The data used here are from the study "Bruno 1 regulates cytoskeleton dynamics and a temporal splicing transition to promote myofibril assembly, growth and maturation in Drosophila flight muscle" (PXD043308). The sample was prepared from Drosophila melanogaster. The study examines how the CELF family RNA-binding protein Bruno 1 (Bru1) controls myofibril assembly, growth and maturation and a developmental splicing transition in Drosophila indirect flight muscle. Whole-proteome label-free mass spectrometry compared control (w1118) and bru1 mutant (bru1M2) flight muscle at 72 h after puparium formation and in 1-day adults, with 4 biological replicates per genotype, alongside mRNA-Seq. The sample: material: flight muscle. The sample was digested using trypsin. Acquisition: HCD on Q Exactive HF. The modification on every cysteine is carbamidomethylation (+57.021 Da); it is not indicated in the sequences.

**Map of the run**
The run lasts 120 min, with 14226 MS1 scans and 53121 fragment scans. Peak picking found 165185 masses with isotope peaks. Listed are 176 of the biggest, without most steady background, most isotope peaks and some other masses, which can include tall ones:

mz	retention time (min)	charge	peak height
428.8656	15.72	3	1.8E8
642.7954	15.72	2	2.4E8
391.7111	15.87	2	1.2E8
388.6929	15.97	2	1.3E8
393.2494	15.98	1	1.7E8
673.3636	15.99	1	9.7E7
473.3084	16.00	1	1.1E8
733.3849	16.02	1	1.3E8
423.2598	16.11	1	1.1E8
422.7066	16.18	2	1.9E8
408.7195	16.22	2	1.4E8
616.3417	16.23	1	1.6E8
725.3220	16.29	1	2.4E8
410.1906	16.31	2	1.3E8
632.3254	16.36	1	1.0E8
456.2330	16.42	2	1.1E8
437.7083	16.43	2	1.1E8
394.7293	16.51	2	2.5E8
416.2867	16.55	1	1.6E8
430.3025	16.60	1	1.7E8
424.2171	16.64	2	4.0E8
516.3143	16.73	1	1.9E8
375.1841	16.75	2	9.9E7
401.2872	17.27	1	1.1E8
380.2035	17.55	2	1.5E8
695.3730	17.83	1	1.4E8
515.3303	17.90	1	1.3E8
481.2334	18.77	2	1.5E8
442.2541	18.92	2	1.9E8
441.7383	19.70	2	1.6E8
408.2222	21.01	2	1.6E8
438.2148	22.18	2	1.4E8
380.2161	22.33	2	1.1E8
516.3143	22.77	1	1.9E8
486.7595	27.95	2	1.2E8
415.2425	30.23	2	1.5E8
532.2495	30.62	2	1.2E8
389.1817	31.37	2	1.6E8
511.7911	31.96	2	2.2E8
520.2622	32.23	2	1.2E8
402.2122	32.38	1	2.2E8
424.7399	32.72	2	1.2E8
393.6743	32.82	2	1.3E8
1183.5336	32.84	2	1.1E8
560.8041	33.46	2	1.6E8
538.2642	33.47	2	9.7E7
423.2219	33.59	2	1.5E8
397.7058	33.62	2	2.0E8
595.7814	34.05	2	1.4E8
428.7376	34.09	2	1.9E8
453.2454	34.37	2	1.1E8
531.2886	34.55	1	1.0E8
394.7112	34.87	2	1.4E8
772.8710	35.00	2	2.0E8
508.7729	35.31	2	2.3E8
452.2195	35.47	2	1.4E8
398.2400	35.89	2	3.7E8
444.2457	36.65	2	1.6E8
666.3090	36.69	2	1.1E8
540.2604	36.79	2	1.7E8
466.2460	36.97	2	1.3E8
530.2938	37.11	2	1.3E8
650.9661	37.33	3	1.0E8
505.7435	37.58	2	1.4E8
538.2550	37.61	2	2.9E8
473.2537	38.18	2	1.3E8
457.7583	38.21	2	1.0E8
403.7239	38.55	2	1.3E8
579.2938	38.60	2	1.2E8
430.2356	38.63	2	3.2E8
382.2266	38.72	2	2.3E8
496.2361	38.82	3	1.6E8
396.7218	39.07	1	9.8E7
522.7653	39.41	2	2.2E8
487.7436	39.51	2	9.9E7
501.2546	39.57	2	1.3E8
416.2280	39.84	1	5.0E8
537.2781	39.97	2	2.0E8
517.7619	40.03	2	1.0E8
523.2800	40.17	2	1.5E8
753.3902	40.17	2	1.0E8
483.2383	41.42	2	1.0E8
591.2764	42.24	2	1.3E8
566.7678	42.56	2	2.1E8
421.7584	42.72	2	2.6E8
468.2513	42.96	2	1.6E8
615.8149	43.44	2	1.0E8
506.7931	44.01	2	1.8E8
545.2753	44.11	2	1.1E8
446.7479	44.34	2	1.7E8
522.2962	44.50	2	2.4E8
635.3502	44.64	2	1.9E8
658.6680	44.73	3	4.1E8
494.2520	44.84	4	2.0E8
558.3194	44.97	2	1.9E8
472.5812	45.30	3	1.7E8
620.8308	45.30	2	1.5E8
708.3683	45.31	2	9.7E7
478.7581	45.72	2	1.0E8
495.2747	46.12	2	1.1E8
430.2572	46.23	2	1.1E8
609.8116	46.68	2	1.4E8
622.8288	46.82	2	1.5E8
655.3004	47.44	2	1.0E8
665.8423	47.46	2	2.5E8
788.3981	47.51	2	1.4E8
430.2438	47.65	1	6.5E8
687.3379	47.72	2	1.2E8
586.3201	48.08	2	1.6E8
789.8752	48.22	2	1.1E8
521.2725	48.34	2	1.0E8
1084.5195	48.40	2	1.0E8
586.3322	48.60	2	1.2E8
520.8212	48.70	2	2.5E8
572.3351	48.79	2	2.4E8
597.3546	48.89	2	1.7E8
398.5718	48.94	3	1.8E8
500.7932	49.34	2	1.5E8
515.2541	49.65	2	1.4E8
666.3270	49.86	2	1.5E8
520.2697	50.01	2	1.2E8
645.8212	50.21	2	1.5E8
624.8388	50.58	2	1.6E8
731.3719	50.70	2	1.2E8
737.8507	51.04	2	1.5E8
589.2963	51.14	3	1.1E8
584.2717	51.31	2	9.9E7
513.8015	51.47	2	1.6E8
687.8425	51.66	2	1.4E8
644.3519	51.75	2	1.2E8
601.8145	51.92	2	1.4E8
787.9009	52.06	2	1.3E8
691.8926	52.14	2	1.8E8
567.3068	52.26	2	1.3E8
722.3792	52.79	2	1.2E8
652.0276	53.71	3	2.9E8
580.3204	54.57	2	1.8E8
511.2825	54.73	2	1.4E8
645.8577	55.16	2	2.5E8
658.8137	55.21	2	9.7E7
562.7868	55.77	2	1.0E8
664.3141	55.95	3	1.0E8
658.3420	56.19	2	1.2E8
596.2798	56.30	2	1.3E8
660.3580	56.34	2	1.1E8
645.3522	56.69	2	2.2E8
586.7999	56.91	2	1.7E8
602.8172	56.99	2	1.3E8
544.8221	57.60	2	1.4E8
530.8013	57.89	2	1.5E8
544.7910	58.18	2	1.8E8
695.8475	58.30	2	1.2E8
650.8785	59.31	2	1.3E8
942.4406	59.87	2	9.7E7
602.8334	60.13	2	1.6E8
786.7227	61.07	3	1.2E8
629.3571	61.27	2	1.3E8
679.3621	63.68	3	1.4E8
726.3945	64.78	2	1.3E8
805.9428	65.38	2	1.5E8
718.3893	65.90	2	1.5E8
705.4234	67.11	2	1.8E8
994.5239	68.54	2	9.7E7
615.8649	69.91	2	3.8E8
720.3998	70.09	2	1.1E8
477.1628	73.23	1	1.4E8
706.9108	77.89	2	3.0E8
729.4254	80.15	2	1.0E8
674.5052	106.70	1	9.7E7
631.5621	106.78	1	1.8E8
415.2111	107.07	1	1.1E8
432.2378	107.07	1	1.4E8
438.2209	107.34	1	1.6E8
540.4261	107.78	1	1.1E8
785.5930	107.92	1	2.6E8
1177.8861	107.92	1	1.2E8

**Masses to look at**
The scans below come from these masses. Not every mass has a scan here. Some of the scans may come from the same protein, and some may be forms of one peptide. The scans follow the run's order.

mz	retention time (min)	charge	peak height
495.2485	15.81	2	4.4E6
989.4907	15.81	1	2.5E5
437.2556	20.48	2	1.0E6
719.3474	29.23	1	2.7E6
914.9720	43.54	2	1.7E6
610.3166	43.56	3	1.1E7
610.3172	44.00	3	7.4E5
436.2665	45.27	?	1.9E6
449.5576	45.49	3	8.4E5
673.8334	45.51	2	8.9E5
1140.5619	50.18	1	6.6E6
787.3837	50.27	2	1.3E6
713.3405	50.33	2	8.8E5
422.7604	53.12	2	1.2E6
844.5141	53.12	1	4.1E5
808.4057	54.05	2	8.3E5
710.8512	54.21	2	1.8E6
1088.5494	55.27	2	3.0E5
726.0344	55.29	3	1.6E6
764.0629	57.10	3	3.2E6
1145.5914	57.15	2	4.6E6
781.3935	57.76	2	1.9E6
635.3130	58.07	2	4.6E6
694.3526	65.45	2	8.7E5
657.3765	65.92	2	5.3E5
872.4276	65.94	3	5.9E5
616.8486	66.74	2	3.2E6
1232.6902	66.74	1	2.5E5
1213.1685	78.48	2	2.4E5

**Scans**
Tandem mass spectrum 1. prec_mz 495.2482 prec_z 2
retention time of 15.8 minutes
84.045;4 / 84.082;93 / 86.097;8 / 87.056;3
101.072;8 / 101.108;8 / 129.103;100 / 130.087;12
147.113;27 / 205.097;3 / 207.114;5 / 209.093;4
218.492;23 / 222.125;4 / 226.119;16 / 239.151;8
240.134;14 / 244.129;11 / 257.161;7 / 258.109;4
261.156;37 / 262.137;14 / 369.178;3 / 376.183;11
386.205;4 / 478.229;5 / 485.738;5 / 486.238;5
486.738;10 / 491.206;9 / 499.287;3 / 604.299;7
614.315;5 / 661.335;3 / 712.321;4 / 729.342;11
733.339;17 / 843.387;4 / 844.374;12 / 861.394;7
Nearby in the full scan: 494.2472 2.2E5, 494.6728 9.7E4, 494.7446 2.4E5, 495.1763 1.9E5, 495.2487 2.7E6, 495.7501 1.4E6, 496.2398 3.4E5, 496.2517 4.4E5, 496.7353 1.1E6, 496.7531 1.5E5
Best match: KQEIDDNK [confident, 99%]
From: Nuclear migration protein nudC (nudC, Q9VVA6)
Fragment assignments:
ion	m/z
immonium E-H2O	84.045
immonium K-NH3	84.082
immonium L/I	86.097
immonium N	87.056
immonium Q	101.072
a1	101.108
y1-H2O	129.103
y1-NH3	130.087
y1	147.113
b2-H2O	239.151
b2-NH3	240.134
y2-NH3	244.129
b2	257.161
internal QE	258.109
y2	261.156
b3-NH3	369.178
y3	376.183
b3	386.205
prec-H2O(2+)	486.238
prec-NH3(2+)	486.738
y4	491.206
b4	499.287
y5	604.299
b5	614.315
b6-NH3	712.321
b6	729.342
y6	733.339
b7	843.387
y7-NH3	844.374
y7	861.394

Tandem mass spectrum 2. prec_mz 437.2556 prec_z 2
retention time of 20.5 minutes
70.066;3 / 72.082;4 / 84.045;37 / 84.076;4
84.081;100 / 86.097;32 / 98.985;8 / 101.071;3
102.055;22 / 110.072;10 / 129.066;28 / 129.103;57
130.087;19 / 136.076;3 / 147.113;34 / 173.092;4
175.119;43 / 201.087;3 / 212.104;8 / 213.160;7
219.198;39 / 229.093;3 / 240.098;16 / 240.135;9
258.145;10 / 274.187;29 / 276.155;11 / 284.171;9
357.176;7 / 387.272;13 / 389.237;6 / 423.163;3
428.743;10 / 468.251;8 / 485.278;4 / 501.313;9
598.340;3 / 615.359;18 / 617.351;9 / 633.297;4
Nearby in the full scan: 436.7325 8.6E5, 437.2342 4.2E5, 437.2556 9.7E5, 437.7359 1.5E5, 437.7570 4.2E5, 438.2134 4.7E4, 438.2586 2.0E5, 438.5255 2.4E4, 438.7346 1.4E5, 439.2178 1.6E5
Best match: KQDILEK [fairly confident, 95%]
From: Nuclear migration protein nudC (nudC, Q9VVA6) (or a close relative)
Fragment assignments:
ion	m/z
immonium E-H2O	84.045
immonium K-NH3	84.081
immonium L/I	86.097
immonium Q	101.071
immonium E	102.055
y1-H2O	129.103
y1-NH3	130.087
y1	147.113
b2-NH3	240.135
y2-H2O	258.145
y2	276.155
internal QDI	357.176
y3	389.237
prec-NH3(2+)	428.743
y5	617.351

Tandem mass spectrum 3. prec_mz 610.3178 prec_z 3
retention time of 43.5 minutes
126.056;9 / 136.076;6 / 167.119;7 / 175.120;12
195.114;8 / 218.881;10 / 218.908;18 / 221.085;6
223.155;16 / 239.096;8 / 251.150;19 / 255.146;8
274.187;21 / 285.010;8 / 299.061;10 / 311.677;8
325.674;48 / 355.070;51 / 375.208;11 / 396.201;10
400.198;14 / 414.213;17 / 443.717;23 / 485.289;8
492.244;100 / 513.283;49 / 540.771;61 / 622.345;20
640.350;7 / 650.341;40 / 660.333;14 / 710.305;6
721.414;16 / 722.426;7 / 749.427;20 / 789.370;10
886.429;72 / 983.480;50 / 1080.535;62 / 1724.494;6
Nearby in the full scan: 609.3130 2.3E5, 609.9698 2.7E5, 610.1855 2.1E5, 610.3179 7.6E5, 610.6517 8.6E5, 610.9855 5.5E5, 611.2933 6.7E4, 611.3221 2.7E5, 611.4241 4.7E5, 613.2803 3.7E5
Best match: HIYVHVPPPEQEEVR [confident, 99%]
From: LP21747p (GCR(ich), Q0IGW9)
Fragment assignments:
ion	m/z
immonium Y	136.076
internal PP-CO	167.119
y1	175.120
internal PP	195.114
a2	223.155
b2	251.150
y2	274.187
b5(2+)	325.674
b6(2+)	375.208
b3-H2O	396.201
internal YVH	400.198
b3	414.213
y7(2+)	443.717
a4	485.289
y8(2+)	492.244
b4	513.283
y9(2+)	540.771
a5	622.345
b5	650.341
y5	660.333
y6	789.370
y7	886.429
y8	983.480
y9	1080.535

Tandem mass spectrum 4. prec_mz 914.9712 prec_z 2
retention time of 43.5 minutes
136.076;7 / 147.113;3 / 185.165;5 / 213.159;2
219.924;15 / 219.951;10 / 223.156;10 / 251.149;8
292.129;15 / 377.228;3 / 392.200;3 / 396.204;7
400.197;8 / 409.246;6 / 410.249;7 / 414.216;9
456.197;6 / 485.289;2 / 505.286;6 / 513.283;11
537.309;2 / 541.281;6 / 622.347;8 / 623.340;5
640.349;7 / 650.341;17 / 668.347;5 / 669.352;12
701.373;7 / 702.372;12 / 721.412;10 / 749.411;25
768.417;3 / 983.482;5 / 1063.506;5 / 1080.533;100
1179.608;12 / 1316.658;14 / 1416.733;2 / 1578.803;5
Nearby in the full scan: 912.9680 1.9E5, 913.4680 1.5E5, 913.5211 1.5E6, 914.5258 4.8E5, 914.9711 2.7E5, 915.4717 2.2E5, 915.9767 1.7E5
Same neutral mass as scan 3, at another charge and at about the same time. The peaks in common include that scan's b2, b3, b4, b5, y8 and y9.
Best match: HIYVHVPPPEQEEVR [fairly confident, 90%]
From: LP21747p (GCR(ich), Q0IGW9)
Fragment assignments:
ion	m/z
immonium Y	136.076
a2	223.156
b2	251.149
b3-H2O	396.204
internal YVH	400.197
b3	414.216
a4	485.289
b4	513.283
a5	622.347
b5	650.341
a6	721.412
b6	749.411
y8	983.482
y9-NH3	1063.506
y9	1080.533
y10	1179.608
y11	1316.658
y13	1578.803

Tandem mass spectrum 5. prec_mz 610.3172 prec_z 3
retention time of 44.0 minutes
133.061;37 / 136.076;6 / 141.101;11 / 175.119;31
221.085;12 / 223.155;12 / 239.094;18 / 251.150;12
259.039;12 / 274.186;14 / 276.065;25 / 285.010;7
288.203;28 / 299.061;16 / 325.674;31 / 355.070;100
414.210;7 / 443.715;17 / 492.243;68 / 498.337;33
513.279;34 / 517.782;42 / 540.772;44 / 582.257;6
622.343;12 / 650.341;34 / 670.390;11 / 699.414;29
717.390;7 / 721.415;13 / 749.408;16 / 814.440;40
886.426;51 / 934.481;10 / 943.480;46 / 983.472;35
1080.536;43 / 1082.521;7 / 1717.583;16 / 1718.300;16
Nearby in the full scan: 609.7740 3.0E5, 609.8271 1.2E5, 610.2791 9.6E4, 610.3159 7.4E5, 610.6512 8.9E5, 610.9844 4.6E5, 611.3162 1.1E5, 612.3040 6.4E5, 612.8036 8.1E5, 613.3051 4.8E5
The same precursor as scan 3. The peaks in common include scan 3's y1, y2, y7, y7(2+), y8, y8(2+), y9 and y9(2+).
Best match: HIYVHVPPPEQEEVR [confident, 99%]
From: LP21747p (GCR(ich), Q0IGW9)
Fragment assignments:
ion	m/z
immonium Y	136.076
y1	175.119
a2	223.155
b2	251.150
y2	274.186
b5(2+)	325.674
b3	414.210
y7(2+)	443.715
y8(2+)	492.243
b4	513.279
y9(2+)	540.772
a5	622.343
b5	650.341
a6	721.415
b6	749.408
y7	886.426
y8	983.472
y9	1080.536

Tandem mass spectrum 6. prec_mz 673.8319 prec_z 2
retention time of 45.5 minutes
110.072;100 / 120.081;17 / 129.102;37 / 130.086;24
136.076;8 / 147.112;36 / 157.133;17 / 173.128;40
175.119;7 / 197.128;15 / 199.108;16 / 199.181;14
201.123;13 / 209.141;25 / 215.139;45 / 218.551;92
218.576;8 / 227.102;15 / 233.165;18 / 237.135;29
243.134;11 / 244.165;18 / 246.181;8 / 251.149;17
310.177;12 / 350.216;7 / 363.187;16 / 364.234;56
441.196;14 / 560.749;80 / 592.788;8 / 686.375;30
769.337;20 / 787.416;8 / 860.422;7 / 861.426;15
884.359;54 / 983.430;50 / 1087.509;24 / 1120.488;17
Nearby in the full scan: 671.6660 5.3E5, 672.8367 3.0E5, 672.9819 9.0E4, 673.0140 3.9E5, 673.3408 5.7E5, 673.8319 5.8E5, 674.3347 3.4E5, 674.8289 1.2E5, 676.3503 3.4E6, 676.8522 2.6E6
Best match: ILHVDGFSDSEK [confident, 99%]
From: G protein alpha s subunit (Galphas, P20354)
Fragment assignments:
ion	m/z
immonium H	110.072
immonium F	120.081
y1-H2O	129.102
y1-NH3	130.086
y1	147.112
a2	199.181
internal HV-CO	209.141
internal HV	237.135
internal LH	251.149
internal LHV	350.216
y3	363.187
b3	364.234
y10(2+)	560.749
y7	769.337
y8	884.359
y9	983.430
y10	1120.488

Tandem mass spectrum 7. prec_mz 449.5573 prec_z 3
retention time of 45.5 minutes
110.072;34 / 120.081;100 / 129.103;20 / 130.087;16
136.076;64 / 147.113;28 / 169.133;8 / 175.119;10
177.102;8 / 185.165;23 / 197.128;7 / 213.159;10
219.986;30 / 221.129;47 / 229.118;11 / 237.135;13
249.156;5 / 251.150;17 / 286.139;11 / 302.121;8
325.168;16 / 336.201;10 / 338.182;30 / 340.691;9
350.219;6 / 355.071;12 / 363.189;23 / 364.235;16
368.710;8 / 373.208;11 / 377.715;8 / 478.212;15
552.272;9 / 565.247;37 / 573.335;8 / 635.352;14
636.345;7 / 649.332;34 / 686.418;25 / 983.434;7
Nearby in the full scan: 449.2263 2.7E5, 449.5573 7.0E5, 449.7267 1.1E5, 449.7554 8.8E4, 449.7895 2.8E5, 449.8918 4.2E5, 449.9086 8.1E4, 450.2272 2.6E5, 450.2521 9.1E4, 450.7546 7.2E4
Same neutral mass as scan 6, in a different charge state and at about the same time. Shared peaks include scan 6's b3, y1, y3 and y9.
Best match: ILHVDGFSDSEK [confident, 99%]
From: G protein alpha s subunit (Galphas, P20354)
Fragment assignments:
ion	m/z
immonium H	110.072
immonium F	120.081
y1-H2O	129.103
y1-NH3	130.087
y1	147.113
internal LHV	350.219
y3	363.189
b3	364.235
y4	478.212
y5	565.247
b6	635.352
y9	983.434

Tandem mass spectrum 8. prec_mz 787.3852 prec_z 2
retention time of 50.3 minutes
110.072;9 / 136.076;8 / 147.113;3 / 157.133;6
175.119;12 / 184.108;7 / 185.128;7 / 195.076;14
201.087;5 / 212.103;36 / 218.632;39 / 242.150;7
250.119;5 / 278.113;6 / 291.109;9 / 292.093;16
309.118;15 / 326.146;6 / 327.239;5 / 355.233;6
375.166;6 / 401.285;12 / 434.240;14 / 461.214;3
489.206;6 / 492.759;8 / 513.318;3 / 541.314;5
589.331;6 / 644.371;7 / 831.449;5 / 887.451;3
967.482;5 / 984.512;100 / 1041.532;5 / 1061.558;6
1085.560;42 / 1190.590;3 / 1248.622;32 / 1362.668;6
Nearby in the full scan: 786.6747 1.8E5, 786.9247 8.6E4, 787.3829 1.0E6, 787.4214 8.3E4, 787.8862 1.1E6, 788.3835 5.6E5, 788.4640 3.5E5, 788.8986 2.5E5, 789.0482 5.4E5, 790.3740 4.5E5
Best match: NPNYTPNEQDILR [confident, 99%]
From: G protein alpha s subunit (Galphas, P20354)
Fragment assignments:
ion	m/z
immonium Y	136.076
y1	175.119
a2	184.108
b2-NH3	195.076
b2	212.103
internal NY-CO	250.119
internal NY	278.113
b3-NH3	309.118
b3	326.146
internal PNY	375.166
y3	401.285
a4	461.214
b4	489.206
y8(2+)	492.759
y5	644.371
y7	887.451
y8-NH3	967.482
y8	984.512
y9	1085.560
y10	1248.622
y11	1362.668

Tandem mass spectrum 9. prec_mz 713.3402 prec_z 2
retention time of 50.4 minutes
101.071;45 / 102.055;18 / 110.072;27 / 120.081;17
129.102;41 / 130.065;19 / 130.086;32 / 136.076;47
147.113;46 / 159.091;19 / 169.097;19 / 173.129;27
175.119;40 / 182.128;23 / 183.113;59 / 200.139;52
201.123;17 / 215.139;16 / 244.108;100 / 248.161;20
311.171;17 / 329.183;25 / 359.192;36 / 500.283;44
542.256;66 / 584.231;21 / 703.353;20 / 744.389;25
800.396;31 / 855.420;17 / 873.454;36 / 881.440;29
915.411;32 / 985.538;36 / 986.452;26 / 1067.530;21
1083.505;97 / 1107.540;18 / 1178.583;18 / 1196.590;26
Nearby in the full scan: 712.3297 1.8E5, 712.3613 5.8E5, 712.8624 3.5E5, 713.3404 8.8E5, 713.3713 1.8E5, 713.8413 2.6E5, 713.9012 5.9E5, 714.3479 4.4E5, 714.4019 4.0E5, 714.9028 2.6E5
Best match: WGVPADNGEPIDR [confident, 99%]
From: Fasciclin-2 (Fas2, P34082)
Fragment assignments:
ion	m/z
immonium E	102.055
immonium W	159.091
y1	175.119
b2	244.108
y4	500.283
y10(2+)	542.256
internal PADNGE	584.231
y7	800.396
y8	915.411
y9	986.452
y10	1083.505

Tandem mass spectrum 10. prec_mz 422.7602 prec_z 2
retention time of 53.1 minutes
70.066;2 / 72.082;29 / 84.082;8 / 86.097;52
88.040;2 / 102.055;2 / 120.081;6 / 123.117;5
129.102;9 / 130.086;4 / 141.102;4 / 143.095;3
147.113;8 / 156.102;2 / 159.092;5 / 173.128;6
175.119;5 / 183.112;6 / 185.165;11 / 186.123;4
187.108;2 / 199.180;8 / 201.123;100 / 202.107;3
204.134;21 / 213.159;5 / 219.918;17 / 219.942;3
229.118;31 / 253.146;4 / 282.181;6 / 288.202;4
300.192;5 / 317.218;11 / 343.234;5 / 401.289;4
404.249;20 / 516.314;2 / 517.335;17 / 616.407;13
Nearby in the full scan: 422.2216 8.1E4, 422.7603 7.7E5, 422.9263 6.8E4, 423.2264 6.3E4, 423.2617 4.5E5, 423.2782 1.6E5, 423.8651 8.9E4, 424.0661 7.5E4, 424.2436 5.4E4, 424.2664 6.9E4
Best match: DLVISIGK [confident, 99%]
From: Nuclear migration protein nudC (nudC, Q9VVA6)
Fragment assignments:
ion	m/z
immonium V	72.082
immonium K-NH3	84.082
immonium L/I	86.097
a1	88.040
y1-H2O	129.102
y1-NH3	130.086
y1	147.113
internal LV-CO	185.165
y2-H2O	186.123
y2-NH3	187.108
a2	201.123
y2	204.134
internal LV	213.159
b2	229.118
a3	300.192
y3	317.218
y4	404.249
y5	517.335
y6	616.407

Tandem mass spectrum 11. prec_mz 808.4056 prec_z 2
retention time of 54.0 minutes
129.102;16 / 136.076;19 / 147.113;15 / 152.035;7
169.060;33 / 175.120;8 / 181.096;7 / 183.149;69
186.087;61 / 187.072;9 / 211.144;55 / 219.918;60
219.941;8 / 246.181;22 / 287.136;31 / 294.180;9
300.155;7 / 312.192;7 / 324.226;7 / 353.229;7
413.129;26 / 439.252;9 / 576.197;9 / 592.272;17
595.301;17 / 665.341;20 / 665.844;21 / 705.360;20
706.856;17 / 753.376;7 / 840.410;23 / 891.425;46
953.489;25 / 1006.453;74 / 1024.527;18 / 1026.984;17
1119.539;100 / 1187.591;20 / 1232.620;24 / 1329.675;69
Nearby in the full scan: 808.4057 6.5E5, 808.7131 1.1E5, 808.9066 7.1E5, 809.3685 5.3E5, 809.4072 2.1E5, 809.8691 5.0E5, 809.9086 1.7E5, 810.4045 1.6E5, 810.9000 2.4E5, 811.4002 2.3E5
Best match: GQTPIIDGELCGEVK [confident, 99%]
From: Nuclear migration protein nudC (nudC, Q9VVA6)
Fragment assignments:
ion	m/z
y1-H2O	129.102
y1	147.113
b2-NH3	169.060
internal PI-CO	183.149
b2	186.087
internal GE	187.072
internal PI	211.144
y2	246.181
b3	287.136
internal TPI-H2O	294.180
internal GEL	300.155
internal TPI	312.192
internal PII	324.226
internal PIID	439.252
y5	592.272
y12(2+)	665.341
y12(2+) isotope	665.844
y6	705.360
y13-H2O(2+)	706.856
y8	891.425
y9	1006.453
b10	1024.527
y10	1119.539
y11	1232.620
y12	1329.675

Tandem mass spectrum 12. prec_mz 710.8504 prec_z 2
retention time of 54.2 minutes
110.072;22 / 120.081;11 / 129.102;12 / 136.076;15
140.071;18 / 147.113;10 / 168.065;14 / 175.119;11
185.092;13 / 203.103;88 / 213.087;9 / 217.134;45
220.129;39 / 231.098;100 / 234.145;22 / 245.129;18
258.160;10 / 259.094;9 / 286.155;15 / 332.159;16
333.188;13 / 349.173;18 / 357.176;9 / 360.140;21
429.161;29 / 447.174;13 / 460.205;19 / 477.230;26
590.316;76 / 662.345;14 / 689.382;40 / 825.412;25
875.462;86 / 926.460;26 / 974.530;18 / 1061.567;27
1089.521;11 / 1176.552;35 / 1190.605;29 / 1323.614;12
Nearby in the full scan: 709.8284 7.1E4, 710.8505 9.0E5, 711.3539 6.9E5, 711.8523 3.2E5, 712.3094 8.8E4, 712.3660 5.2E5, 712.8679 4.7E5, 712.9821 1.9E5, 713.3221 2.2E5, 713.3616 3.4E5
Best match: TEESVWVLQDSK [confident, 99%]
From: Nuclear migration protein nudC (nudC, Q9VVA6)
Fragment assignments:
ion	m/z
y1-H2O	129.102
y1	147.113
a2	203.103
b2-H2O	213.087
b2	231.098
y2	234.145
internal VW-CO	258.160
internal EE	259.094
internal VW	286.155
y3	349.173
internal LQD	357.176
b3	360.140
b4-H2O	429.161
b4	447.174
y4-NH3	460.205
y4	477.230
y5	590.316
y6	689.382
y7	875.462
b8-H2O	926.460
y8	974.530
y9	1061.567
y10	1190.605

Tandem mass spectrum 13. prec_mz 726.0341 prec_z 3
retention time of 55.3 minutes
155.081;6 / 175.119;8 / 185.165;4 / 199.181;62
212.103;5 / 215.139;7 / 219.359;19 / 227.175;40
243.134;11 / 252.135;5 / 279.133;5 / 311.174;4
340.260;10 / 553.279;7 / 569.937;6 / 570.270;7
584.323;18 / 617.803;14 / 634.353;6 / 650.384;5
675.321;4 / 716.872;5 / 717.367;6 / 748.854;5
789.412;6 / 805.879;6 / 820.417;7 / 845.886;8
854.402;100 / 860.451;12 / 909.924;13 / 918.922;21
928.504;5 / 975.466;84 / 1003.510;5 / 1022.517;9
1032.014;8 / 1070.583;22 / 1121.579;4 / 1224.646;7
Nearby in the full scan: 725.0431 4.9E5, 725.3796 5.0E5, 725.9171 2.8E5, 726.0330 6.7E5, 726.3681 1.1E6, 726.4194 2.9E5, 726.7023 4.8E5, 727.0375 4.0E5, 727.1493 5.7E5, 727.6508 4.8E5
Best match: IILEPNFDEERGESTGTLR [confident, 99%]
From: Fasciclin-2 (Fas2, P34082)
Fragment assignments:
ion	m/z
y1	175.119
a2	199.181
internal PN	212.103
internal TL	215.139
b2	227.175
internal LE	243.134
b3	340.260
y10(2+)	553.279
y11(2+)	617.803
y6	634.353
y12(2+)	675.321
y13(2+)	748.854
y14(2+)	805.879
y8	820.417
y15-NH3(2+)	845.886
y15(2+)	854.402
y16-H2O(2+)	909.924
y16(2+)	918.922
y17(2+)	975.466
y18(2+)	1032.014

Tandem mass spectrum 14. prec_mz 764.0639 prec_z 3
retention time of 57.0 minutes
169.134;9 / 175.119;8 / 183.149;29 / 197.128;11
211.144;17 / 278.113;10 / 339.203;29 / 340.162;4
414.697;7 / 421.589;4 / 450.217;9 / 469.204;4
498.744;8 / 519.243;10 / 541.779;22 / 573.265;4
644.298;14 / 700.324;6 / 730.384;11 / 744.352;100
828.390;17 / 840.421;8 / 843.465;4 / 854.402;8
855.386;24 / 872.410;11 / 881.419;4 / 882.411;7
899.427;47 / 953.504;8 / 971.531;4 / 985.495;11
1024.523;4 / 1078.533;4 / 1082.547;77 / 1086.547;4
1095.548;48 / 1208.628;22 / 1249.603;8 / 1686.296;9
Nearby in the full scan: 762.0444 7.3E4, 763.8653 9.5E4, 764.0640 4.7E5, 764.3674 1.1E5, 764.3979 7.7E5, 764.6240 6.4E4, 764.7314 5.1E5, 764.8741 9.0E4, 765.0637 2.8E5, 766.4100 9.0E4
Best match: APSPPSYQAPVIPLQPQNEEK [fairly confident, 90%]
From: LP21747p (GCR(ich), Q0IGW9)
Fragment assignments:
ion	m/z
internal PV-CO	169.134
internal IP-CO	183.149
internal PV	197.128
internal IP	211.144
internal PLQ	339.203
internal PQN	340.162
internal PQNE	469.204
y4	519.243
y9(2+)	541.779
internal PPSYQ	573.265
b7	700.324
y6	744.352
b8	828.390
y7-H2O	854.402
y7-NH3	855.386
y7	872.410
b9-H2O	881.419
b9	899.427
y8	985.495
y9	1082.547
b11	1095.548
b12	1208.628

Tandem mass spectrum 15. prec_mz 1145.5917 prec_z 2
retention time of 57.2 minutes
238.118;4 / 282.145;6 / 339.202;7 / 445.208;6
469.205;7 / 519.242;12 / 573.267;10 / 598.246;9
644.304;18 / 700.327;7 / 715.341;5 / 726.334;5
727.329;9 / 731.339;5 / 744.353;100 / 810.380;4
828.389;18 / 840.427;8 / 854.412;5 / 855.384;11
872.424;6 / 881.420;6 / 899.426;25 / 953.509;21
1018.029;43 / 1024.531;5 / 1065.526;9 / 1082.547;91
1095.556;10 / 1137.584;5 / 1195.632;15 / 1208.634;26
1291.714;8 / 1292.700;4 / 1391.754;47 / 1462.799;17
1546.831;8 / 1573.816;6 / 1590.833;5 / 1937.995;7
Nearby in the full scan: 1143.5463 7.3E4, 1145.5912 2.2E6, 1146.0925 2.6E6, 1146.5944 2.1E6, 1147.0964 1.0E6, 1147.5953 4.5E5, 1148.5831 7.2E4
Same neutral mass as scan 14, in a different charge state and at about the same time. Recurring here: that scan's b7, b8, b9, b11, b12, y4, y6 and y9.
Best match: APSPPSYQAPVIPLQPQNEEK [confident, 99%]
From: LP21747p (GCR(ich), Q0IGW9)
Fragment assignments:
ion	m/z
b3-H2O	238.118
internal PSP	282.145
internal PLQ	339.202
internal PPSY	445.208
internal PQNE	469.205
y4	519.242
internal PPSYQ	573.267
internal PQNEE	598.246
internal PPSYQA	644.304
b7	700.327
y6-NH3	727.329
y6	744.353
b8-H2O	810.380
b8	828.389
y7-NH3	855.384
b9-H2O	881.420
b9	899.426
y18(2+)	1018.029
y9-NH3	1065.526
y9	1082.547
b11	1095.556
y10	1195.632
b12	1208.634
y12	1391.754
y13	1462.799
b15	1546.831
y14-NH3	1573.816
y17	1937.995

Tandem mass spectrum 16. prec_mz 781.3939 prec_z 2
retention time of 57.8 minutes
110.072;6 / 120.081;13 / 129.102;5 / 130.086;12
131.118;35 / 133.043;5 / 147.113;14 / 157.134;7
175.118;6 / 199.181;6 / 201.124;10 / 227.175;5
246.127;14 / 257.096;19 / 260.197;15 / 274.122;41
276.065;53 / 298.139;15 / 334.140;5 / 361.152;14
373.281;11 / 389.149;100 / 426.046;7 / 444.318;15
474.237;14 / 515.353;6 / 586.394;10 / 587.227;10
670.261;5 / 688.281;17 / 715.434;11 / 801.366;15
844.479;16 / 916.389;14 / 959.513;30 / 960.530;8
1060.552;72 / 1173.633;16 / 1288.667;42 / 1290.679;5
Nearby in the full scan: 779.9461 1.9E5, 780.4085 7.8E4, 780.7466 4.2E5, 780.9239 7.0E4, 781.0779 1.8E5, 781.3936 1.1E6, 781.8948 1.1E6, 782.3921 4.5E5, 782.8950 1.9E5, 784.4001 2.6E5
Best match: ICDITDEEAAAIIK [confident, 99%]
From: Nuclear migration protein nudC (nudC, Q9VVA6)
Fragment assignments:
ion	m/z
y1-H2O	129.102
y1-NH3	130.086
immonium C(cam)	133.043
y1	147.113
internal II-CO	199.181
internal II	227.175
a2	246.127
y2	260.197
b2	274.122
internal CD	276.065
a3	361.152
y3	373.281
b3	389.149
y4	444.318
y5	515.353
y6	586.394
y7	715.434
y8	844.479
y9	959.513
y10	1060.552
y11	1173.633
y12	1288.667

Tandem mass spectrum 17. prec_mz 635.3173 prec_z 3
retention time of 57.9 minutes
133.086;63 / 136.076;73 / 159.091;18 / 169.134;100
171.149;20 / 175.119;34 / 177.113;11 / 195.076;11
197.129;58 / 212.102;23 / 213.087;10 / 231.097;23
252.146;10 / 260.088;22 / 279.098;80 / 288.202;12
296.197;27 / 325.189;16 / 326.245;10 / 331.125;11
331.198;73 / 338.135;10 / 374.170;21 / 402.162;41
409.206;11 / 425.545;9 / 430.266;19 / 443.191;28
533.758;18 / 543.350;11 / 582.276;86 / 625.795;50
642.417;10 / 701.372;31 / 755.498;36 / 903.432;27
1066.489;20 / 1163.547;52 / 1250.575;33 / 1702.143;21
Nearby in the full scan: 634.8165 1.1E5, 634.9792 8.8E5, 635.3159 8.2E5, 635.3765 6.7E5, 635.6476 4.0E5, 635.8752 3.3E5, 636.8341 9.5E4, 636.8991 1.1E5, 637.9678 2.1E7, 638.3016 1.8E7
Best match: EEPVVVSPYSDHFELR as its M+1 isotope [fairly confident, 90%]
From: Fasciclin-2 (Fas2, P34082)
Fragment assignments:
ion	m/z
immonium Y	136.076
y1	175.119
a2	231.097
y2	288.202
internal PVV	296.197
b3-H2O	338.135
y9(2+)	582.276
y10(2+)	625.795
y5	701.372
y7	903.432
y8	1066.489
y9	1163.547
y10	1250.575

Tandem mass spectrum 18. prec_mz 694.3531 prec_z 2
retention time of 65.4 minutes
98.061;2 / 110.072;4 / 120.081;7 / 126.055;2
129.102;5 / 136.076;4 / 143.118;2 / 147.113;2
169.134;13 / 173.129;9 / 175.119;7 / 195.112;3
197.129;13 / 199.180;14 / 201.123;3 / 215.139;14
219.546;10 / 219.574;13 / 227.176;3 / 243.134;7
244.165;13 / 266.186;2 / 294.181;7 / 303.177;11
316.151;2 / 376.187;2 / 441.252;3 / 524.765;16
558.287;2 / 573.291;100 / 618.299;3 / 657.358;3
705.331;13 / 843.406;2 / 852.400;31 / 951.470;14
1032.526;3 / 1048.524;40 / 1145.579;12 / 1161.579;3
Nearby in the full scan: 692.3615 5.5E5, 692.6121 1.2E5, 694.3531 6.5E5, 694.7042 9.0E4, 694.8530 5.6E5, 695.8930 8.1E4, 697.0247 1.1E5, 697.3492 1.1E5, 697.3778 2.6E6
Best match: ELPPVFSWEQR [confident, 99%]
From: Fasciclin-2 (Fas2, P34082)
Fragment assignments:
ion	m/z
immonium F	120.081
internal PV-CO	169.134
y1	175.119
internal PP	195.112
internal PV	197.129
a2	215.139
b2	243.134
internal PPV	294.181
y2	303.177
internal PPVF	441.252
y8(2+)	524.765
y9(2+)	573.291
y4	618.299
y5	705.331
y6	852.400
y7	951.470
y8	1048.524
y9	1145.579

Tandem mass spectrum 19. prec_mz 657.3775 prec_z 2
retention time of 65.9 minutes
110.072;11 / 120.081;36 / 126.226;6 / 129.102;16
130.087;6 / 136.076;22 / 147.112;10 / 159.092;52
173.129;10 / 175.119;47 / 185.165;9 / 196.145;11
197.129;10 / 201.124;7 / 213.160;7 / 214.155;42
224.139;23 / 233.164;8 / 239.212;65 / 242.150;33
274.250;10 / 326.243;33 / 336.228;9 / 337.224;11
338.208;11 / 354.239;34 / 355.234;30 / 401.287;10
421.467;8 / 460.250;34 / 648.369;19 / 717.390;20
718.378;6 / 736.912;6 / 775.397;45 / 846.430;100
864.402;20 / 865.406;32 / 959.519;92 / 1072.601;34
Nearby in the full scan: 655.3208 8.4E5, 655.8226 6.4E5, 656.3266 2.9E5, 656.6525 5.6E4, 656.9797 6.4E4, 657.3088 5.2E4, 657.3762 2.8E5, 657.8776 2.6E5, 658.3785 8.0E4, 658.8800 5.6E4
Best match: QLLLASIDGLDR [confident, 99%]
From: Protein phosphatase methylesterase 1 (Dmel\CG5068, Q95R98)
Fragment assignments:
ion	m/z
internal SI-CO	173.129
y1	175.119
internal SI	201.124
a2	214.155
b2-H2O	224.139
b2	242.150
b3-H2O	337.224
b3-NH3	338.208
b3	355.234
y4	460.250
prec-H2O(2+)	648.369
y7	775.397
y8	846.430
y9	959.519
y10	1072.601

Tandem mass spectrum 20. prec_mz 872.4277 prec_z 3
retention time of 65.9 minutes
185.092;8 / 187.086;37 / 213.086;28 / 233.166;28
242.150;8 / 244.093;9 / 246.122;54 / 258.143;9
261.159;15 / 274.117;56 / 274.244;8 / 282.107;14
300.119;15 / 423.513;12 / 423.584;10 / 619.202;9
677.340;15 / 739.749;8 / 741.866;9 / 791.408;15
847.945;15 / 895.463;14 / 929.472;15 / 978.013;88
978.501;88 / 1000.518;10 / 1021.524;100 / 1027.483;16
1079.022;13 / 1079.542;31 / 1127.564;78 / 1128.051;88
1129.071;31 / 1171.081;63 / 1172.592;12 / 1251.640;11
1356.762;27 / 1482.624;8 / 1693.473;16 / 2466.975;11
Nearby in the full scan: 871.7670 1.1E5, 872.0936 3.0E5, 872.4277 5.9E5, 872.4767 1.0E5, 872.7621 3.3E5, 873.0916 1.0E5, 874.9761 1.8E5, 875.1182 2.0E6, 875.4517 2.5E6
Best match: SWSPDSPYIVEGLRPQTEYSFR as its M+1 isotope [confident, 99%]
From: Fasciclin-2 (Fas2, P34082)
Fragment assignments:
ion	m/z
internal SP	185.092
internal PD	213.086
a2	246.122
b2	274.117
internal SPD-H2O	282.107
internal SPD	300.119
y11(2+)	677.340
y12(2+)	741.866
y13(2+)	791.408
y14(2+)	847.945
y15(2+)	929.472
y16(2+)	978.013
y17(2+)	1021.524
y8	1027.483
y18(2+)	1079.022
y19(2+)	1127.564
y20(2+)	1171.081

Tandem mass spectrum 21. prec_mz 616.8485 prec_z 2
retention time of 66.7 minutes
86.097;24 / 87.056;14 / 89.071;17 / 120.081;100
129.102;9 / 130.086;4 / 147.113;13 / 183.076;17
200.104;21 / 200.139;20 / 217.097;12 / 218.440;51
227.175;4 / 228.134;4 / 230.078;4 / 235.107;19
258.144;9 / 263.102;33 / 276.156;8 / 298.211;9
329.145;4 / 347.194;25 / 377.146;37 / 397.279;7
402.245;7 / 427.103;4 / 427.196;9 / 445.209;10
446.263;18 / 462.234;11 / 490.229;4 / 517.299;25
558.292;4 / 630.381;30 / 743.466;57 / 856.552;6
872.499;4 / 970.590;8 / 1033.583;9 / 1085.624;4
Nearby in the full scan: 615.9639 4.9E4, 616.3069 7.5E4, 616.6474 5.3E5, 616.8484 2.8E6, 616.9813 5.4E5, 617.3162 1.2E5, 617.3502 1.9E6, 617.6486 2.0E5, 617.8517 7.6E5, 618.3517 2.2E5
Best match: FDNILLAVAEK [confident, 99%]
From: Nuclear migration protein nudC (nudC, Q9VVA6)
Fragment assignments:
ion	m/z
immonium L/I	86.097
immonium N	87.056
immonium F	120.081
y1-H2O	129.102
y1-NH3	130.086
y1	147.113
internal NI-CO	200.139
internal IL	227.175
internal NI	228.134
internal DN	230.078
a2	235.107
y2-H2O	258.144
b2	263.102
y2	276.156
internal LLA	298.211
y3	347.194
b3	377.146
internal LLAV	397.279
y4	446.263
a4	462.234
b4	490.229
y5	517.299
y6	630.381
y7	743.466
y8	856.552
y9	970.590
y10	1085.624

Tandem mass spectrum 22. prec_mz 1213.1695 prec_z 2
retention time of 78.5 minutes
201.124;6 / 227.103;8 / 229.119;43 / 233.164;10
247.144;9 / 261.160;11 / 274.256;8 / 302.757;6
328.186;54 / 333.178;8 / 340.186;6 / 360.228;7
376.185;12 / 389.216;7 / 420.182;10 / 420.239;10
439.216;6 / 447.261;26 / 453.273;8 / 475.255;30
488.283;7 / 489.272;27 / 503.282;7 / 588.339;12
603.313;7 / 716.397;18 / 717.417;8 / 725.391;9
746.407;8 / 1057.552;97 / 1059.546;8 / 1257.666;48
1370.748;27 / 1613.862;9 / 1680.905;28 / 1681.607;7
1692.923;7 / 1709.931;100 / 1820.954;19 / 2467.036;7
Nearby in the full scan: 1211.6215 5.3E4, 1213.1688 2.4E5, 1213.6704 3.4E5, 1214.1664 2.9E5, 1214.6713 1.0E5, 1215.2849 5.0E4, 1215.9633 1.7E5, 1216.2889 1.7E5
Best match: VEVFIQPEIISLPTNLEAVEGK [confident, 99%]
From: Fasciclin-2 (Fas2, P34082)
Fragment assignments:
ion	m/z
a2	201.124
internal PE	227.103
b2	229.119
internal FI-CO	233.164
internal VF	247.144
internal FI	261.160
b3	328.186
y3	333.178
internal PEI	340.186
internal VFI	360.228
internal EVF	376.185
internal FIQ	389.216
a4	447.261
internal PEII	453.273
b4	475.255
internal VFIQ	488.283
internal EVFI	489.272
y5	503.282
b5	588.339
b6	716.397
y10	1057.552
y12	1257.666
y13	1370.748
b15	1680.905
y16	1709.931
y17-NH3	1820.954

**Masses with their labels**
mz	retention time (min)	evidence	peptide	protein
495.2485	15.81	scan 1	KQEIDDNK	nudC
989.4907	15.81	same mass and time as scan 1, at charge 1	KQEIDDNK	nudC
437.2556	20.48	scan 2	KQDILEK	nudC (or a close relative)
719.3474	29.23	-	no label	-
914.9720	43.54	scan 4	HIYVHVPPPEQEEVR	GCR(ich)
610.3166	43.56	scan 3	HIYVHVPPPEQEEVR	GCR(ich)
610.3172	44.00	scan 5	HIYVHVPPPEQEEVR	GCR(ich)
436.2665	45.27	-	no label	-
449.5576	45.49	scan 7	ILHVDGFSDSEK	Galphas
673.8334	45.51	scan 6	ILHVDGFSDSEK	Galphas
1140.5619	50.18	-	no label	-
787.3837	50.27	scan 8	NPNYTPNEQDILR	Galphas
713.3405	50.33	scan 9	WGVPADNGEPIDR	Fas2
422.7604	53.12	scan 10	DLVISIGK	nudC
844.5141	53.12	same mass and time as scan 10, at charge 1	DLVISIGK	nudC
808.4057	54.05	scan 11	GQTPIIDGELCGEVK	nudC
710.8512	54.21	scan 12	TEESVWVLQDSK	nudC
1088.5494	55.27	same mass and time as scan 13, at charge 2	IILEPNFDEERGESTGTLR	Fas2
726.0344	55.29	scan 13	IILEPNFDEERGESTGTLR	Fas2
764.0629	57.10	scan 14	APSPPSYQAPVIPLQPQNEEK	GCR(ich)
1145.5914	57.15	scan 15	APSPPSYQAPVIPLQPQNEEK	GCR(ich)
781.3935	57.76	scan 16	ICDITDEEAAAIIK	nudC
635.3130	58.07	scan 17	EEPVVVSPYSDHFELR as its M+1 isotope	Fas2
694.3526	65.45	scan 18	ELPPVFSWEQR	Fas2
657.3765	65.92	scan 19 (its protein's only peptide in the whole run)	QLLLASIDGLDR	Protein phosphatase methylesterase 1 (Q95R98) (rests on one peptide)
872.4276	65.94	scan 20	SWSPDSPYIVEGLRPQTEYSFR as its M+1 isotope	Fas2
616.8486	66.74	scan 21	FDNILLAVAEK	nudC
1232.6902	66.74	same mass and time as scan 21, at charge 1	FDNILLAVAEK	nudC
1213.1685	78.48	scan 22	VEVFIQPEIISLPTNLEAVEGK	Fas2

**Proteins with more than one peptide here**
- Scans 1, 2, 10, 11, 12, 16 and 21: 7 peptides of Nuclear migration protein nudC (nudC, Q9VVA6). These scans cover residues 8-18, 94-115, 198-205, 214-240 and 310-316 of its 332 residues. 1 of the peptides could also come from a close relative.
- Scans 3, 4, 5, 14 and 15: 2 peptides of LP21747p (GCR(ich), Q0IGW9). These scans cover residues 134-148 and 169-189 of its 286 residues.
- Scans 6, 7 and 8: 2 peptides of G protein alpha s subunit (Galphas, P20354). These scans cover residues 65-76 and 175-187 of its 385 residues.
- Scans 9, 13, 17, 18, 20 and 22: 6 peptides of Fasciclin-2 (Fas2, P34082). These scans cover residues 224-245, 375-393, 435-445, 578-599 and 640-668 of its 873 residues.